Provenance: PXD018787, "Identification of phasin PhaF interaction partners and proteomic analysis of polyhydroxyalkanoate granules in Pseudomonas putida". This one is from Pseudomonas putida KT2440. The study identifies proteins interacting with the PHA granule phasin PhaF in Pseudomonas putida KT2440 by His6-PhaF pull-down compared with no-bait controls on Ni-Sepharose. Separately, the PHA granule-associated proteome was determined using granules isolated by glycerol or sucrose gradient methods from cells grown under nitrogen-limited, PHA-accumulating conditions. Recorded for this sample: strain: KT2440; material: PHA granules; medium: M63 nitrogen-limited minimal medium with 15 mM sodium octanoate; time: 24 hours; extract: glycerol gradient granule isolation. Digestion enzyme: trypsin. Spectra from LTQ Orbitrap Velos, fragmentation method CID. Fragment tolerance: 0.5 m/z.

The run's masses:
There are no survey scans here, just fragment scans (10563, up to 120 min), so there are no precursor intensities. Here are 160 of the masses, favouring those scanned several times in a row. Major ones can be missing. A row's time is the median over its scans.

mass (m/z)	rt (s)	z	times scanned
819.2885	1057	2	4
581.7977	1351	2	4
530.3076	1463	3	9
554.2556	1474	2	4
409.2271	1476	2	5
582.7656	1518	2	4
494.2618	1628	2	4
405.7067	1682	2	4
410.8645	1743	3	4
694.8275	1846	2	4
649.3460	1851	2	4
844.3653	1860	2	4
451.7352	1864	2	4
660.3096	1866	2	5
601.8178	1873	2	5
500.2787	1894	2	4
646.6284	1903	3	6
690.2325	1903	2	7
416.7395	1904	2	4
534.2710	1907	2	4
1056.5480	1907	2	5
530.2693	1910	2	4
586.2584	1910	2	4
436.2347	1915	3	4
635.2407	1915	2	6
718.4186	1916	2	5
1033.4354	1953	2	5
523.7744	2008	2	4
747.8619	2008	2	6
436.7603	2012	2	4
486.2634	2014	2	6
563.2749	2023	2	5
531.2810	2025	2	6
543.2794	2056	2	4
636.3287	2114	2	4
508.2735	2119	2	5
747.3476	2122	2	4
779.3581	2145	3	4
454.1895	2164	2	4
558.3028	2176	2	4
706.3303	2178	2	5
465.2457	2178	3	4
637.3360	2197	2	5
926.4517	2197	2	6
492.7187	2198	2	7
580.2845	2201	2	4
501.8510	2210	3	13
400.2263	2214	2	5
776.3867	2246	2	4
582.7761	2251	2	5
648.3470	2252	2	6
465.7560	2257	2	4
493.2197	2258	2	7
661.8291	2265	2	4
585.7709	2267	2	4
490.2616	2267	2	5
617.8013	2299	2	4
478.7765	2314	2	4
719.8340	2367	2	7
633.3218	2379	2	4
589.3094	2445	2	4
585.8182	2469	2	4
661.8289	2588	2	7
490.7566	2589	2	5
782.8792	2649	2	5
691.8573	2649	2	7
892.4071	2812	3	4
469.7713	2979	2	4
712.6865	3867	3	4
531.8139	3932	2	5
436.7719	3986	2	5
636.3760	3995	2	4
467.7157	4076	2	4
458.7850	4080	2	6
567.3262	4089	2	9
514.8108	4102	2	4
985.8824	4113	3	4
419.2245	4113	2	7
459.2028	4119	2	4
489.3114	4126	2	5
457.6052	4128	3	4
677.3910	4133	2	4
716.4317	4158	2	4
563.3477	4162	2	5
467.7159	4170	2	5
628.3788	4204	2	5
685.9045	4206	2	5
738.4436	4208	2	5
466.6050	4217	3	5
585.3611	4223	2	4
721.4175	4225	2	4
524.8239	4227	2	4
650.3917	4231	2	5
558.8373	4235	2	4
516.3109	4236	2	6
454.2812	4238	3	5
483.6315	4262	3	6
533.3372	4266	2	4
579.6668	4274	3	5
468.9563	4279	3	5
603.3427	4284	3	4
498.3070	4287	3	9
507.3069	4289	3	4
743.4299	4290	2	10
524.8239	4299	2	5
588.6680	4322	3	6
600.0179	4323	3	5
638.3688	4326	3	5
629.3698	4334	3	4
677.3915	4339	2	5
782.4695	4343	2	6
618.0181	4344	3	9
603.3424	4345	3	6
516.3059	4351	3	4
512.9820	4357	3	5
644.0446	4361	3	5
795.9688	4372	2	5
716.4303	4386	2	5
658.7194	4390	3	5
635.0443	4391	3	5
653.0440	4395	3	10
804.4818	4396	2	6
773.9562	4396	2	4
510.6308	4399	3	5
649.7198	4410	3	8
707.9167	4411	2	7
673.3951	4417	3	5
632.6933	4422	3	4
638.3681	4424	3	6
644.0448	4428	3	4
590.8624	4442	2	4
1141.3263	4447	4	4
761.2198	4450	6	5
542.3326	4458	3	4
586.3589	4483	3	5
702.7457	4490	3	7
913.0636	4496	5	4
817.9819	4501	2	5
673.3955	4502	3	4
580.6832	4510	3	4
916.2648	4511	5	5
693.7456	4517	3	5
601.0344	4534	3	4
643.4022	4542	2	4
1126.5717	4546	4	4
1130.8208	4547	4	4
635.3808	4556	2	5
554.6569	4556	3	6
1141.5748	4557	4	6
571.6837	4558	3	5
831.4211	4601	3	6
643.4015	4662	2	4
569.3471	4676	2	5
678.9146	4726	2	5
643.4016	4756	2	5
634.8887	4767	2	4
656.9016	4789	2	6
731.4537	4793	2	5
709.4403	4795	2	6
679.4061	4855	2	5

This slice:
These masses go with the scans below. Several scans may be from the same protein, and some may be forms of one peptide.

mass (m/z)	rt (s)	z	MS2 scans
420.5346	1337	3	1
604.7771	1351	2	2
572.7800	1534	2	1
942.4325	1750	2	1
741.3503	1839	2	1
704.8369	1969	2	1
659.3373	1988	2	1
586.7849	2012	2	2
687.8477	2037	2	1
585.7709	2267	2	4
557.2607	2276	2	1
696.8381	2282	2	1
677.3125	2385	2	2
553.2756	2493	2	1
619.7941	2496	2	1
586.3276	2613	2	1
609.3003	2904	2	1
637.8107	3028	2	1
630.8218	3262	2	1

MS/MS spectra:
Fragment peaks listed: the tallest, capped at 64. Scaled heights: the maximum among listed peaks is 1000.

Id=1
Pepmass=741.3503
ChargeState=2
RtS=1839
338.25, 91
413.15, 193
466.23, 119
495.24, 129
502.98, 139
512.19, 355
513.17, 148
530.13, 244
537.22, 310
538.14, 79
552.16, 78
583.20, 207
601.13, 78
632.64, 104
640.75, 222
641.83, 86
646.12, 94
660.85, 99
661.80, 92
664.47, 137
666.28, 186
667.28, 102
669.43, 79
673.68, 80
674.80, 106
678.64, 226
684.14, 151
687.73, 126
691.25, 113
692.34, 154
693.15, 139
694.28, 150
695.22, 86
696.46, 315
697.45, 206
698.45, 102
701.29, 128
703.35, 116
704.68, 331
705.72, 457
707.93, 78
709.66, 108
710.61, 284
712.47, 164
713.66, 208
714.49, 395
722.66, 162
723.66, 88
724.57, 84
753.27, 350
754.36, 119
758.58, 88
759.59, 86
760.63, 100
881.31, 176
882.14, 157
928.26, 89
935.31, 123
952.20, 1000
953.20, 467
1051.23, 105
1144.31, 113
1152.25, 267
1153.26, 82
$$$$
Labelled peaks: 413.15 is b4-H2O | 466.23 is y3 | 512.19 is b5-H2O | 530.13 is b5 | 537.22 is y4 | 538.14 is y4 isotope | 583.20 is b6-H2O | 601.13 is b6 | 640.75 is y11++ | 666.28 is y5 | 667.28 is y5 isotope | 701.29 is a7 | 753.27 is y6 | 754.36 is y6 isotope | 881.31 is y7 | 935.31 is y8-NH3 | 952.20 is y8 | 953.20 is y8 isotope
Possible sequences:
1. SNQTVAQSEAQYR (almost certain)

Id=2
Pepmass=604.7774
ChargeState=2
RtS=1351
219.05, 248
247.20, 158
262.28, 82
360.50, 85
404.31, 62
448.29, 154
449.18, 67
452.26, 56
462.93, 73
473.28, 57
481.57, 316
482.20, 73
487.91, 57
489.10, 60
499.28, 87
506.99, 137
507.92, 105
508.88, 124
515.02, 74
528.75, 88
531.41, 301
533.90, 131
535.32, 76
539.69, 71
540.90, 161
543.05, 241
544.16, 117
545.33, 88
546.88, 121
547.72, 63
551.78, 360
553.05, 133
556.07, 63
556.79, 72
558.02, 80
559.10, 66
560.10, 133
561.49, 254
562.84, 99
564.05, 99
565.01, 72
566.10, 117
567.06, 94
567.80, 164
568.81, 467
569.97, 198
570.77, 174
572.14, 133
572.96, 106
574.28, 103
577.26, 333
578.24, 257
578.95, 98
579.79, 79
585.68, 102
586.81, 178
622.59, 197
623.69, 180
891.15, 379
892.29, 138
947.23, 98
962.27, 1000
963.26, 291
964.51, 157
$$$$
Labelled peaks: 219.05 is a2 | 247.20 is b2 | 262.28 is y2 | 404.31 is a5 | 448.29 is y4 | 481.57 is y10++ | 531.41 is y11++ | 535.32 is y5 | 891.15 is y9 | 892.29 is y9 isotope | 947.23 is b10 | 962.27 is y10 | 963.26 is y10 isotope
Possible sequences:
1. FVAGGNQSGEDK (almost certain)

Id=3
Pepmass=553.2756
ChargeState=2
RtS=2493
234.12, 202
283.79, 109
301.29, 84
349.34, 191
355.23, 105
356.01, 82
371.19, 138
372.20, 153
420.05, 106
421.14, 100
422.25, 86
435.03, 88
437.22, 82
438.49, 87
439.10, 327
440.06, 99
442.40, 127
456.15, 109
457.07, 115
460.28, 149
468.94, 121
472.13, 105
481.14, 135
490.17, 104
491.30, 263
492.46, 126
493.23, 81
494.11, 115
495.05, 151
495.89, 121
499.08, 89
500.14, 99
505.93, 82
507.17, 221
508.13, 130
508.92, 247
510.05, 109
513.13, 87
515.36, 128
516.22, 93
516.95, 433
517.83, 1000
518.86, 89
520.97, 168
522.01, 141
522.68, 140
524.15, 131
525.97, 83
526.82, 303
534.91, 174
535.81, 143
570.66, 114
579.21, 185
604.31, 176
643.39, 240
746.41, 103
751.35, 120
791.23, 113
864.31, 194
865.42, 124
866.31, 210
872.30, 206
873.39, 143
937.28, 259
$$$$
Labelled peaks: 234.12 is y2 | 355.23 is b4 | 420.05 is y4 | 517.83 is y10++ | 604.31 is y6 | 751.35 is y7 | 866.31 is y8 | 872.30 is b9 | 873.39 is b9 isotope | 937.28 is y9
Possible sequences:
1. APADFALADSK (almost certain)

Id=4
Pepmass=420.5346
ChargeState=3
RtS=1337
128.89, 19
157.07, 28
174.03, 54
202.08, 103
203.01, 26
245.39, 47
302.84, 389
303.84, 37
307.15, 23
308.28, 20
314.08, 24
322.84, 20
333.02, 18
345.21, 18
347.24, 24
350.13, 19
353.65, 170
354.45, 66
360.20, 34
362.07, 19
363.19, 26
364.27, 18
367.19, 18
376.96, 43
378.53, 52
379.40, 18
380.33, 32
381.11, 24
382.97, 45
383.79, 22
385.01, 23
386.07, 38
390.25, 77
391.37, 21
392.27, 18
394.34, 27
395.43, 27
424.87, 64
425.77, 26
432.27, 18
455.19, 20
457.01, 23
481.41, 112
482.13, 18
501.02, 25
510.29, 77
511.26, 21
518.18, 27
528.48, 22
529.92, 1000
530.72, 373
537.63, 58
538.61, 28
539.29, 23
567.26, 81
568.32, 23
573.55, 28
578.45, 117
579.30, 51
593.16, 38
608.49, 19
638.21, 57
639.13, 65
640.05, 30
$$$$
Labelled peaks: 202.08 is b2 | 302.84 is y5++ | 353.65 is y9+++ | 481.41 is y8++ | 529.92 is y9++
Possible sequences:
1. NSPIEDDRGTR (almost certain)

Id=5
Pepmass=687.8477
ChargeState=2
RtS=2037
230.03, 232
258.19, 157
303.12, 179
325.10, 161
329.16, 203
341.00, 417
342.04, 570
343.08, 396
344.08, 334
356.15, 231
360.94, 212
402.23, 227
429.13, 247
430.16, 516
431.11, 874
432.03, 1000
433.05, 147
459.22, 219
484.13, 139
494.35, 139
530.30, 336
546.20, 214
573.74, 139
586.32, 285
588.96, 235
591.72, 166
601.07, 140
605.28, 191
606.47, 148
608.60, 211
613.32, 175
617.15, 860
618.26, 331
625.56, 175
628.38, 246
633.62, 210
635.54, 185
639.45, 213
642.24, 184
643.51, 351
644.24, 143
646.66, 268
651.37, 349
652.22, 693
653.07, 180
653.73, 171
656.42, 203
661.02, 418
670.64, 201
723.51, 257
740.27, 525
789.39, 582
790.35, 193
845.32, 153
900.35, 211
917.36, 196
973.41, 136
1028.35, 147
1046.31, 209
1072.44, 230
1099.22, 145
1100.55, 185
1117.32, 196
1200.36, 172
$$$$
Labelled peaks: 230.03 is a2 | 258.19 is b2 | 303.12 is y2 | 329.16 is b3 | 402.23 is y3 | 430.16 is a4 | 459.22 is y8++ | 530.30 is y4 | 586.32 is b5 | 617.15 is y5 | 618.26 is y5 isotope | 740.27 is b7-H2O | 789.39 is y7 | 790.35 is y7 isotope | 845.32 is b8 | 917.36 is y8 | 973.41 is b9 | 1046.31 is y9 | 1072.44 is b10 | 1100.55 is y10-NH3 | 1200.36 is b11
Possible sequences:
1. (cam)-SLAEQTASQVQR (about even)

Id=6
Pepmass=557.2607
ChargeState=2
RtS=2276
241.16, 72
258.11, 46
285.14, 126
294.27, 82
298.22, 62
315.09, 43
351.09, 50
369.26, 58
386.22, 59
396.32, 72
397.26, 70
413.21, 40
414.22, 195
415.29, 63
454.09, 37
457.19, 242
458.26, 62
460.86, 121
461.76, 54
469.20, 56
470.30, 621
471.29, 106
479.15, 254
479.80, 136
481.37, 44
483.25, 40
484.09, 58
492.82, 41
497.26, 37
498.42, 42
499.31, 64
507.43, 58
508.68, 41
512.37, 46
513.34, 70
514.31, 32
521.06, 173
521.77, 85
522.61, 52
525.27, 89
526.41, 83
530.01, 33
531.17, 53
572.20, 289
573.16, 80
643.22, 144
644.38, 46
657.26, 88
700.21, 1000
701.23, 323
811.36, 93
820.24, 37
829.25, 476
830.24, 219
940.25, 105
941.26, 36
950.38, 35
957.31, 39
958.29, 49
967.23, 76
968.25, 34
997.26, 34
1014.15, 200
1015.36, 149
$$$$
Labelled peaks: 285.14 is b3 | 294.27 is y2 | 386.22 is a4 | 414.22 is b4 | 454.09 is b5-NH3 | 457.19 is y3 | 458.26 is y3 isotope | 470.30 is y8-H2O++ | 479.15 is y8++ | 525.27 is b6-NH3 | 572.20 is y4 | 573.16 is y4 isotope | 643.22 is y5 | 644.38 is y5 isotope | 657.26 is b7 | 700.21 is y6 | 701.23 is y6 isotope | 811.36 is y7-H2O | 820.24 is b8 | 829.25 is y7 | 830.24 is y7 isotope | 950.38 is b9-NH3 | 957.31 is y8 | 967.23 is b9 | 968.25 is b9 isotope | 1014.15 is y9
Possible sequences:
1. VGQEGADYFK (almost certain)

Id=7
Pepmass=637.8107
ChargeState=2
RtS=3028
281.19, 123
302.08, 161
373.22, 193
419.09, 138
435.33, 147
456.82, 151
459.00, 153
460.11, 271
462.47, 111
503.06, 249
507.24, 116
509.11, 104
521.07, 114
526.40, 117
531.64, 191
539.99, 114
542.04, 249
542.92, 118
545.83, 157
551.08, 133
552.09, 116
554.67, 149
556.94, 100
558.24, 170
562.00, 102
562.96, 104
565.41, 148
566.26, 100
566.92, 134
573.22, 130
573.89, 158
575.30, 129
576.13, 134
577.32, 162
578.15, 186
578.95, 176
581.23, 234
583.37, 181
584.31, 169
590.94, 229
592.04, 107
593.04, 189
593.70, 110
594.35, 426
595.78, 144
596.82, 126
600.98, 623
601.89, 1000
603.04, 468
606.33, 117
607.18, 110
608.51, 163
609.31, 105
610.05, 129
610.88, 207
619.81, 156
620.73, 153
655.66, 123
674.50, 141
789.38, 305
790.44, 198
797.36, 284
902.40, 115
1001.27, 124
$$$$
Labelled peaks: 302.08 is b2 | 373.22 is b3 | 460.11 is y4 | 573.22 is y5 | 600.98 is b5 | 674.50 is y6 | 789.38 is y7 | 790.44 is y7 isotope | 797.36 is b7-H2O | 902.40 is y8
Possible sequences:
1. (cam)-DEALDTLGEVR (about even)
2. DE(cam)ALDTLGEVR (less likely)
3. D(cam)EALDTLGEVR (less likely)

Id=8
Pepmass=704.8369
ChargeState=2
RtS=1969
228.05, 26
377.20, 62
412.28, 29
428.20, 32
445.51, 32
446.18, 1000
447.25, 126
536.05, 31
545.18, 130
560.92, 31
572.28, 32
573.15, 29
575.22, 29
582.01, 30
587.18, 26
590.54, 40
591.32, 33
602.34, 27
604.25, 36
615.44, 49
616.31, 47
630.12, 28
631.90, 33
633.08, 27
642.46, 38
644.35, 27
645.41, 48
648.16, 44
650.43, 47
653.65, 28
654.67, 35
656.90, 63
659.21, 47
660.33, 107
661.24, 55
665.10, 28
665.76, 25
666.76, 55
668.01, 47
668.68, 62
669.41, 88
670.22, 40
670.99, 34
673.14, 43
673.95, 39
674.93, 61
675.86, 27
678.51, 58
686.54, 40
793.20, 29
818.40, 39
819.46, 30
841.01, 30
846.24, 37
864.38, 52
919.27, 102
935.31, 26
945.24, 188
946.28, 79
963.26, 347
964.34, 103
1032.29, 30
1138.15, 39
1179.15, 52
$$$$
Labelled peaks: 377.20 is b3 | 428.20 is y4-H2O | 446.18 is y4 | 447.25 is y4 isotope | 545.18 is y5 | 793.20 is b7 | 818.40 is y8 | 846.24 is b8-H2O | 864.38 is b8 | 919.27 is y9 | 945.24 is b9-H2O | 963.26 is b9 | 964.34 is b9 isotope
Possible sequences:
1. TQM(ox)LTDSAVPSSR (almost certain)

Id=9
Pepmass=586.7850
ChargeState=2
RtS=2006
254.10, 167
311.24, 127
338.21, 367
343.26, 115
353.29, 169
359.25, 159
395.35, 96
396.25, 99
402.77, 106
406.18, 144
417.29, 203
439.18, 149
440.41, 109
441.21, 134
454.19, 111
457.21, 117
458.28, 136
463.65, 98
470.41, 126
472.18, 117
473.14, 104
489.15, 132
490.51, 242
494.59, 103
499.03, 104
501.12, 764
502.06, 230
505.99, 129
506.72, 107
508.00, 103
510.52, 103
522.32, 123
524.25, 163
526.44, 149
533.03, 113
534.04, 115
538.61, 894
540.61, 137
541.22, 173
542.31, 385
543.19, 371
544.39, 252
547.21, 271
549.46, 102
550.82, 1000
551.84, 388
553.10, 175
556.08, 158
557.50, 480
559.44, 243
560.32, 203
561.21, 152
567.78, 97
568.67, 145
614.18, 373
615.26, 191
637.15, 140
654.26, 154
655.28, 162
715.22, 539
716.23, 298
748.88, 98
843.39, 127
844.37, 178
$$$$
Labelled peaks: 338.21 is y2 | 501.12 is y3 | 502.06 is y3 isotope | 541.22 is b6-H2O | 614.18 is y4 | 615.26 is y4 isotope | 654.26 is b7-H2O | 715.22 is y5 | 716.23 is y5 isotope | 843.39 is y6
Possible sequences:
1. ASGNQTLYYR (almost certain)

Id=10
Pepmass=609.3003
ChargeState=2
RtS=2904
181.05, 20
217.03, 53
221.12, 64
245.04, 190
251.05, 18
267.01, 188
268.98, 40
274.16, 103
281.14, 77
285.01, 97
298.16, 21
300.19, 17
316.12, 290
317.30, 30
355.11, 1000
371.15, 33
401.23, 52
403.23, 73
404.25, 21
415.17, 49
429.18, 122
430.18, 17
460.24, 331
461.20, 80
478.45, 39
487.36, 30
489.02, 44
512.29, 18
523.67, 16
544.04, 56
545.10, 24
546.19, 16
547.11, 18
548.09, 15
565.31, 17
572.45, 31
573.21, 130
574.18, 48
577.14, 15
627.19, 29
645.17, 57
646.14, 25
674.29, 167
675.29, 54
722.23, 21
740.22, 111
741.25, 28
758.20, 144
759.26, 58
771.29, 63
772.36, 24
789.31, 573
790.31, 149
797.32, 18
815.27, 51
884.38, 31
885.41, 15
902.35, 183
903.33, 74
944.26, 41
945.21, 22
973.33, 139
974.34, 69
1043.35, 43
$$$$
Labelled peaks: 217.03 is a2 | 245.04 is b2 | 274.16 is y2 | 298.16 is b3-H2O | 316.12 is b3 | 401.23 is a4 | 403.23 is y3 | 404.25 is y3 isotope | 429.18 is b4 | 430.18 is b4 isotope | 460.24 is y4 | 461.20 is y4 isotope | 487.36 is y9++ | 544.04 is b5 | 545.10 is b5 isotope | 573.21 is y5 | 574.18 is y5 isotope | 627.19 is b6-H2O | 645.17 is b6 | 646.14 is b6 isotope | 674.29 is y6 | 675.29 is y6 isotope | 740.22 is b7-H2O | 741.25 is b7-H2O isotope | 758.20 is b7 | 759.26 is b7 isotope | 771.29 is y7-H2O | 789.31 is y7 | 790.31 is y7 isotope | 797.32 is b8-H2O | 815.27 is b8 | 884.38 is y8-H2O | 902.35 is y8 | 903.33 is y8 isotope | 944.26 is b9 | 945.21 is b9 isotope | 973.33 is y9 | 974.34 is y9 isotope | 1043.35 is b10
Possible sequences:
1. DEALDTLGEVR (almost certain)

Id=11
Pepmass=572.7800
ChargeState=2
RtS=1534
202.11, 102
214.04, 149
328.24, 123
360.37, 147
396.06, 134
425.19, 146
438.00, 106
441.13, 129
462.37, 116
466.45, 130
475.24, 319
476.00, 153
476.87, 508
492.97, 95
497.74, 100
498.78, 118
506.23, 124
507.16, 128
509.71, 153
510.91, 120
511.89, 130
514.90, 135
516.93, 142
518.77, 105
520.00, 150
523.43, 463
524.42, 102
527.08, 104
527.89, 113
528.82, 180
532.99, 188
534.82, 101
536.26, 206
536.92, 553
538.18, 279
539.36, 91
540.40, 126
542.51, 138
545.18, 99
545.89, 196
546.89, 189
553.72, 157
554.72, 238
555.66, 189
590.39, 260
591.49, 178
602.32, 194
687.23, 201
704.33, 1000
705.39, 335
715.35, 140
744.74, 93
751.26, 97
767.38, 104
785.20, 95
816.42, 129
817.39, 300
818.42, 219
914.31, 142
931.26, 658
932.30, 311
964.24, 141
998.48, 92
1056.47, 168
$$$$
Labelled peaks: 214.04 is b2 | 328.24 is b3 | 360.37 is y3 | 441.13 is b4 | 466.45 is y8++ | 475.24 is y4 | 523.43 is y9++ | 538.18 is b5-NH3 | 539.36 is b5-NH3 isotope | 590.39 is y5 | 704.33 is y6 | 705.39 is y6 isotope | 767.38 is b7-H2O | 785.20 is b7 | 817.39 is y7 | 931.26 is y8 | 932.30 is y8 isotope | 998.48 is b9
Possible sequences:
1. VNNLNDDNVK (almost certain)

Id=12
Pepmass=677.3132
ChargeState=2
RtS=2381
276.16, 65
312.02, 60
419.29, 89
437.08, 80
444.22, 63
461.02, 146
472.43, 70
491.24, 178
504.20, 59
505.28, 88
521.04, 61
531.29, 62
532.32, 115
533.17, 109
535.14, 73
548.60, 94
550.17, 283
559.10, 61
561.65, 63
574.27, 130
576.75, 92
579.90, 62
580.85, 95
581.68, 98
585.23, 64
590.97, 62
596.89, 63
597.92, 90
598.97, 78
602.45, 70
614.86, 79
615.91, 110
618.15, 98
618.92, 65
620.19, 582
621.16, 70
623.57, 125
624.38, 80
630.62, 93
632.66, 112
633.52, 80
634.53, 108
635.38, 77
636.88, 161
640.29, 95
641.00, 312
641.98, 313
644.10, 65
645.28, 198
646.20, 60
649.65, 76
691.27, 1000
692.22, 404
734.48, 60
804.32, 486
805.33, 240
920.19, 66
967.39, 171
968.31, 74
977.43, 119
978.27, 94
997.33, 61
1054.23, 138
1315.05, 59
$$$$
Labelled peaks: 491.24 is y4 | 532.32 is b5-H2O | 550.17 is b5 | 620.19 is y5 | 621.16 is y5 isotope | 645.28 is b6-H2O | 646.20 is b6-H2O isotope | 691.27 is y6 | 692.22 is y6 isotope | 804.32 is y7 | 805.33 is y7 isotope | 967.39 is y8 | 968.31 is y8 isotope
Possible sequences:
1. LDASYIAEDNSR (almost certain)

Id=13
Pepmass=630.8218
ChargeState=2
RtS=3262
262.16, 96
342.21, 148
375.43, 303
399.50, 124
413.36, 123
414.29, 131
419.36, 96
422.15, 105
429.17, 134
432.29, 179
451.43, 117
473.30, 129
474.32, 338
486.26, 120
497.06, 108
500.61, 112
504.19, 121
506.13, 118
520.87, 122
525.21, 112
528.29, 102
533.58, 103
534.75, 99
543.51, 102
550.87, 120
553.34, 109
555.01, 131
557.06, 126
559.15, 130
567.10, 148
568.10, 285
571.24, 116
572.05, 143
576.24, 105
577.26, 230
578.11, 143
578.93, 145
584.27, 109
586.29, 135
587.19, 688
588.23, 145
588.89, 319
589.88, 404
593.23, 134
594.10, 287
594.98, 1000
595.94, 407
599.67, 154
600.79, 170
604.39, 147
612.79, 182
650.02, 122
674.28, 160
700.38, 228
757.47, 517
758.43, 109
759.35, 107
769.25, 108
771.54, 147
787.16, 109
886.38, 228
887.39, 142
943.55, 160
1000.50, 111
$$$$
Labelled peaks: 262.16 is y2 | 375.43 is y3 | 474.32 is y4 | 486.26 is b5-H2O | 504.19 is b5 | 587.19 is y5 | 588.23 is y5 isotope | 674.28 is b7 | 700.38 is y6 | 757.47 is y7 | 758.43 is y7 isotope | 769.25 is b8-H2O | 886.38 is b9 or y8 | 943.55 is y9
Possible sequences:
1. DSDGEGLLVLSR (almost certain)

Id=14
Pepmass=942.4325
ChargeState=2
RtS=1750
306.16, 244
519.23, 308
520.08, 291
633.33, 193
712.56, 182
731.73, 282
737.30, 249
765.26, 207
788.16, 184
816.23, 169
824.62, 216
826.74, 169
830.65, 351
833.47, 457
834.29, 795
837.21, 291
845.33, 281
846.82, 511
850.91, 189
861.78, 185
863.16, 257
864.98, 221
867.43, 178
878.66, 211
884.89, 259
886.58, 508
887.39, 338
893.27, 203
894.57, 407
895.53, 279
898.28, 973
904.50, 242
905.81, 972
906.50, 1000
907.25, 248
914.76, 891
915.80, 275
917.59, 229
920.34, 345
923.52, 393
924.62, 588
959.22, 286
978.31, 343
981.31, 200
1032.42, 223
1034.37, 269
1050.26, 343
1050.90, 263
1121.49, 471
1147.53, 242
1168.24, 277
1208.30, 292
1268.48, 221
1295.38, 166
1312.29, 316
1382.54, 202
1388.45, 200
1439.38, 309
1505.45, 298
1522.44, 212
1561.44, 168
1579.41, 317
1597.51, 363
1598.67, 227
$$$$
Labelled peaks: 519.23 is y5 | 633.33 is y6 | 816.23 is y8-H2O | 834.29 is y8 | 863.16 is y18++ | 1032.42 is b12-H2O | 1034.37 is y10 | 1050.26 is b12 | 1121.49 is y11 | 1208.30 is y12 | 1295.38 is y13 | 1382.54 is y14 | 1439.38 is y15 | 1522.44 is b17-NH3 or y16-H2O | 1597.51 is y17 | 1598.67 is y17 isotope
Possible sequences:
1. SAQGTGSSSSSLSNNSSGIR (almost certain)

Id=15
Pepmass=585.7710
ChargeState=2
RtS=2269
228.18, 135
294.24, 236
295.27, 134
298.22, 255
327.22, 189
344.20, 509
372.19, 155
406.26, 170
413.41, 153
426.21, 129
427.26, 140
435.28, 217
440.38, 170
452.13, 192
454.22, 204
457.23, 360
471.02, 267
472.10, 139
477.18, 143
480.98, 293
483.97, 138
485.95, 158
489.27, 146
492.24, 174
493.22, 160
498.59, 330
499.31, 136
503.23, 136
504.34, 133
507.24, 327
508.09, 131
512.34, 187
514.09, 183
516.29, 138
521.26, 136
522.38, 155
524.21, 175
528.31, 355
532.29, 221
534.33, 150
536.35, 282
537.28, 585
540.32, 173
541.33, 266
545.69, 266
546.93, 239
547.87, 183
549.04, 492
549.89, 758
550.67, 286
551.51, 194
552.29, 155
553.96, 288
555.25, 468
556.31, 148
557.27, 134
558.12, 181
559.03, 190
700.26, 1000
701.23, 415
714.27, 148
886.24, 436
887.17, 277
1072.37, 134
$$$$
Relative to scan 6, this peptide measures about 57.02 Da heavier. Recurring here: scan 6's y2, y3 and y6. Moved by the same mass: scan 6's b4 to 471.02, b7 to 714.27, y7 to 886.24.
Labelled peaks: 294.24 is y2 | 454.22 is b4-NH3 | 457.23 is y3 | 471.02 is b4 | 528.31 is b5 | 536.35 is y9++ | 700.26 is y6 | 701.23 is y6 isotope | 714.27 is b7 | 886.24 is y7 | 887.17 is y7 isotope
Possible sequences:
1. VGQE(cam)GADYFK (more likely than not)

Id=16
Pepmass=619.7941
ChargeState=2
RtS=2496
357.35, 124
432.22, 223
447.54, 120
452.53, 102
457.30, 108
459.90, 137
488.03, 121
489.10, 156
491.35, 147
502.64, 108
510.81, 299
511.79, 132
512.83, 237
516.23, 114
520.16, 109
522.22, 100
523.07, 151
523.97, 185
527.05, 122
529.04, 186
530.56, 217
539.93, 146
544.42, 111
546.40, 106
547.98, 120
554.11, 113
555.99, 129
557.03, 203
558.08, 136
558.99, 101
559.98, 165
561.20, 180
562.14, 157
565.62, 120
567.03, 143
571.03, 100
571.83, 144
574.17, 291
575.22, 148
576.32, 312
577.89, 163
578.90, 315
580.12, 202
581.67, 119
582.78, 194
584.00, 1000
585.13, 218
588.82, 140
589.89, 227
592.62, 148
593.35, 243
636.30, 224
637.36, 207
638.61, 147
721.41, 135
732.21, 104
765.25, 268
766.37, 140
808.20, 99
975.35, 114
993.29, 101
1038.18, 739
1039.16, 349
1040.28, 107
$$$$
Labelled peaks: 432.22 is y4 | 491.35 is y9++ | 561.20 is y5-H2O | 576.32 is y11++ | 578.90 is y5 | 636.30 is y6 | 765.25 is y7 | 766.37 is y7 isotope | 975.35 is b10-H2O | 993.29 is b10 | 1038.18 is y10 | 1039.16 is y10 isotope
Possible sequences:
1. SLGSEEGFGEVK (almost certain)

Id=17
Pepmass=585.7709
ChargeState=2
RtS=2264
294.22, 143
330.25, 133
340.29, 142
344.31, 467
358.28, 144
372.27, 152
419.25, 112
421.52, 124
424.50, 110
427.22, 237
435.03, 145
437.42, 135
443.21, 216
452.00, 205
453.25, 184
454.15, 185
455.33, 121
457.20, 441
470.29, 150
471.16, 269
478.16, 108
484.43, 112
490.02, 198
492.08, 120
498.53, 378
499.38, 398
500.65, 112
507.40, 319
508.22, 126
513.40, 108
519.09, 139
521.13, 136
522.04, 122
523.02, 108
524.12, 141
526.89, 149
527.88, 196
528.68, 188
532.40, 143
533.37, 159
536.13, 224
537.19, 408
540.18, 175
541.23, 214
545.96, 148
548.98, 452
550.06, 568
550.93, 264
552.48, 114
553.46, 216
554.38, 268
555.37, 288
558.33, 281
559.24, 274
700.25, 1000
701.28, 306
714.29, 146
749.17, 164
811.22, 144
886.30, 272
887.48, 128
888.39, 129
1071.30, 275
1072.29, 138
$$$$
Against scan 6, this peptide measures about 57.02 Da heavier. The peaks in common include scan 6's y2, y3 and y6. Shifted by that mass: scan 6's b4 to 471.16, b7 to 714.29, y7 to 886.30, y9 to 1071.30.
Labelled peaks: 294.22 is y2 | 443.21 is a4 | 454.15 is b4-NH3 | 457.20 is y3 | 471.16 is b4 | 536.13 is y9++ | 700.25 is y6 | 701.28 is y6 isotope | 714.29 is b7 | 886.30 is y7 | 887.48 is y7 isotope | 1071.30 is y9 | 1072.29 is y9 isotope
Possible sequences:
1. VGQE(cam)GADYFK (more likely than not)

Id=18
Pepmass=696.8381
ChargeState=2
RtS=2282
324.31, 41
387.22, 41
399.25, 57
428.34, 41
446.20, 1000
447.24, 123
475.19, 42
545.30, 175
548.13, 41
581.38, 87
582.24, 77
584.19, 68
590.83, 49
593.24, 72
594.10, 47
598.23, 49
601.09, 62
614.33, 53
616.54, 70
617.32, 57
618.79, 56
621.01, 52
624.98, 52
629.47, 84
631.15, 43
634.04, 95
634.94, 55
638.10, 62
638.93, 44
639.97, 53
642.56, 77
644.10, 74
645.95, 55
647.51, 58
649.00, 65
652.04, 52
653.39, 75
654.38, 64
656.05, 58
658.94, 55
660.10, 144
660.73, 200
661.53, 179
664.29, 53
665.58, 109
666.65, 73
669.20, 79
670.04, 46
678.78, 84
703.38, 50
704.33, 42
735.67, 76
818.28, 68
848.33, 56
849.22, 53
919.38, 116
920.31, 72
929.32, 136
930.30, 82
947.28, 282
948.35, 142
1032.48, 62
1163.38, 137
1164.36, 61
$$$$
Relative to scan 8, this peptide measures about 16.00 Da lighter. Shared peaks include scan 8's y4, y5, y8 and y9. Shifted by that mass: scan 8's b8 to 848.33, b9 to 947.28.
Labelled peaks: 446.20 is y4 | 447.24 is y4 isotope | 545.30 is y5 | 598.23 is y6-H2O | 703.38 is y7 | 818.28 is y8 | 848.33 is b8 | 919.38 is y9 | 920.31 is y9 isotope | 929.32 is b9-H2O | 930.30 is b9-H2O isotope | 947.28 is b9 | 948.35 is b9 isotope | 1032.48 is y10 | 1163.38 is y11 | 1164.36 is y11 isotope
Possible sequences:
1. TQMLTDSAVPSSR (almost certain)

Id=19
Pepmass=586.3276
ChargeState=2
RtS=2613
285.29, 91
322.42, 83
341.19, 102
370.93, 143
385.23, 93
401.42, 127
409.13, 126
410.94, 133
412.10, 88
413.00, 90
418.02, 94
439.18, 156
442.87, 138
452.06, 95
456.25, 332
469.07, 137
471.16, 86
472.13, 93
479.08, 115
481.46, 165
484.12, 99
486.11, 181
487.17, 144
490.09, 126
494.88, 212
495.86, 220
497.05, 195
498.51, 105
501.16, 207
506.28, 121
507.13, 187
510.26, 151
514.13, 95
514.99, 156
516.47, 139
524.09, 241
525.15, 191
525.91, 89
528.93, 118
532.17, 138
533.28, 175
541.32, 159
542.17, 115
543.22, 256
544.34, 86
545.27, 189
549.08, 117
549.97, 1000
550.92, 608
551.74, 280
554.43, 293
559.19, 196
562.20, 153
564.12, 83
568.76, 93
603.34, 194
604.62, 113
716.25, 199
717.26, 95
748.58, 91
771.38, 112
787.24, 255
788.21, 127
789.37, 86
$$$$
Labelled peaks: 385.23 is y3 or b4 | 456.25 is y4 | 603.34 is y5 | 716.25 is y6 or b7 | 787.24 is b8 or y7
Possible sequences:
1. IAAEALM(ox)APIR (highly likely)
2. IAAEALMAP(ox)IR (less likely)

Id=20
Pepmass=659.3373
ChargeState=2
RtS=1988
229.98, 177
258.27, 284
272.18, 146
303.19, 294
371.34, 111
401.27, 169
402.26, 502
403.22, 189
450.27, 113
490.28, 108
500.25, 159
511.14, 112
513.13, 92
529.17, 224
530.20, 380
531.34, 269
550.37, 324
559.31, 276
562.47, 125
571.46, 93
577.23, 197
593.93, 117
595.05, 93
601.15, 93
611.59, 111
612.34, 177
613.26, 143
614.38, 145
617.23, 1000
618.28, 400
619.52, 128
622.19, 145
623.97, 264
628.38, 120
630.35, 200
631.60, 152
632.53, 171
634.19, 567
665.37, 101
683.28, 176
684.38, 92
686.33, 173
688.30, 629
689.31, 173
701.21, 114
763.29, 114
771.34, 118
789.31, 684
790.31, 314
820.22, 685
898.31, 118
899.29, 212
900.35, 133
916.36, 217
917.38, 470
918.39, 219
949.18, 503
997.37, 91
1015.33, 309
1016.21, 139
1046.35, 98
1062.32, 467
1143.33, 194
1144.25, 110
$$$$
Labelled peaks: 272.18 is b3 | 303.19 is y2 | 402.26 is y3 | 403.22 is y3 isotope | 511.14 is b5-H2O | 529.17 is b5 | 530.20 is y4 | 559.31 is y10++ | 617.23 is y5 | 618.28 is y5 isotope | 630.35 is b6 | 683.28 is b7-H2O | 684.38 is b7-H2O isotope | 688.30 is y6 | 689.31 is y6 isotope | 701.21 is b7 | 771.34 is y7-H2O or b8-NH3 | 789.31 is y7 | 790.31 is y7 isotope | 898.31 is b9-H2O | 899.29 is b9-NH3 | 916.36 is b9 | 917.38 is y8 | 918.39 is y8 isotope | 997.37 is b10-H2O | 1015.33 is b10 | 1016.21 is b10 isotope | 1046.35 is y9 | 1143.33 is b11 | 1144.25 is b11 isotope
Possible sequences:
1. SLAEQTASQVQR (almost certain)

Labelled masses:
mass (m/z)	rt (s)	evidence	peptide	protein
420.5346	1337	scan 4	NSPIEDDRGTR	Lipoprotein (Q88N90)
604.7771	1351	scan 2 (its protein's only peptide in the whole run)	FVAGGNQSGEDK	Type VI secretion system effector, Hcp1 family (Q88IB0) (rests on one peptide)
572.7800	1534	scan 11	VNNLNDDNVK	Inactive transglutaminase fused to 7 transmembrane helices (Q88KF9)
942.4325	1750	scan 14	SAQGTGSSSSSLSNNSSGIR	RND efflux transporter, outer membrane protein (Q88GY3)
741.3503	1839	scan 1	SNQTVAQSEAQYR	RND efflux transporter, outer membrane protein (Q88GY3)
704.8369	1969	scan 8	TQM(ox)LTDSAVPSSR	Lipoprotein (Q88N90)
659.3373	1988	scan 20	SLAEQTASQVQR	Lipoprotein (Q88N90)
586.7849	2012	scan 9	ASGNQTLYYR	Inactive transglutaminase fused to 7 transmembrane helices (Q88KF9)
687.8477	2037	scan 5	(cam)-SLAEQTASQVQR (uncertain)	Lipoprotein (Q88N90), if the peptide is right
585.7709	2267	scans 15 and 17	VGQE(cam)GADYFK (uncertain)	Poly granule-associated protein (Q88D20), if the peptide is right
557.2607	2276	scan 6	VGQEGADYFK	Poly granule-associated protein (Q88D20)
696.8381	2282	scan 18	TQMLTDSAVPSSR	Lipoprotein (Q88N90)
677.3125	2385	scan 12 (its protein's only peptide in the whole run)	LDASYIAEDNSR	thrS (rests on one peptide)
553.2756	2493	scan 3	APADFALADSK	RND efflux transporter, outer membrane protein (Q88GY3)
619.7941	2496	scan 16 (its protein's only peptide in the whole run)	SLGSEEGFGEVK	sdhC (rests on one peptide)
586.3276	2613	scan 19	IAAEALM(ox)APIR (site uncertain)	Inactive transglutaminase fused to 7 transmembrane helices (Q88KF9)
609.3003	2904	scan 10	DEALDTLGEVR	Poly granule-associated protein (Q88D20)
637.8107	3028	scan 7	(cam)-DEALDTLGEVR (uncertain)	Poly granule-associated protein (Q88D20), if the peptide is right
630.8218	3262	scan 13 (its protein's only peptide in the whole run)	DSDGEGLLVLSR	Lipoprotein (Q88NQ9) (rests on one peptide)

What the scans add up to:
- Scans 1, 3 and 14: 3 peptides of RND efflux transporter, outer membrane protein (PP_3582, Q88GY3). These scans cover residues 93-105, 131-150 and 278-288 of its 496 residues.
- Scans 4, 8, 18 and 20: 3 peptides of Lipoprotein (PP_1322, Q88N90). These scans cover residues 29-39, 93-104 and 135-147 of its 192 residues. Scan 5 may belong here too.
- Scans 6 and 10: 2 peptides of Poly granule-associated protein (PP_5008, Q88D20). These scans cover residues 10-20 and 37-46 of its 139 residues. Scans 7, 15 and 17 may belong here too.
- Scans 9, 11 and 19: 3 peptides of Inactive transglutaminase fused to 7 transmembrane helices (PP_2331, Q88KF9). These scans cover residues 104-113, 144-154 and 171-180 of its 511 residues.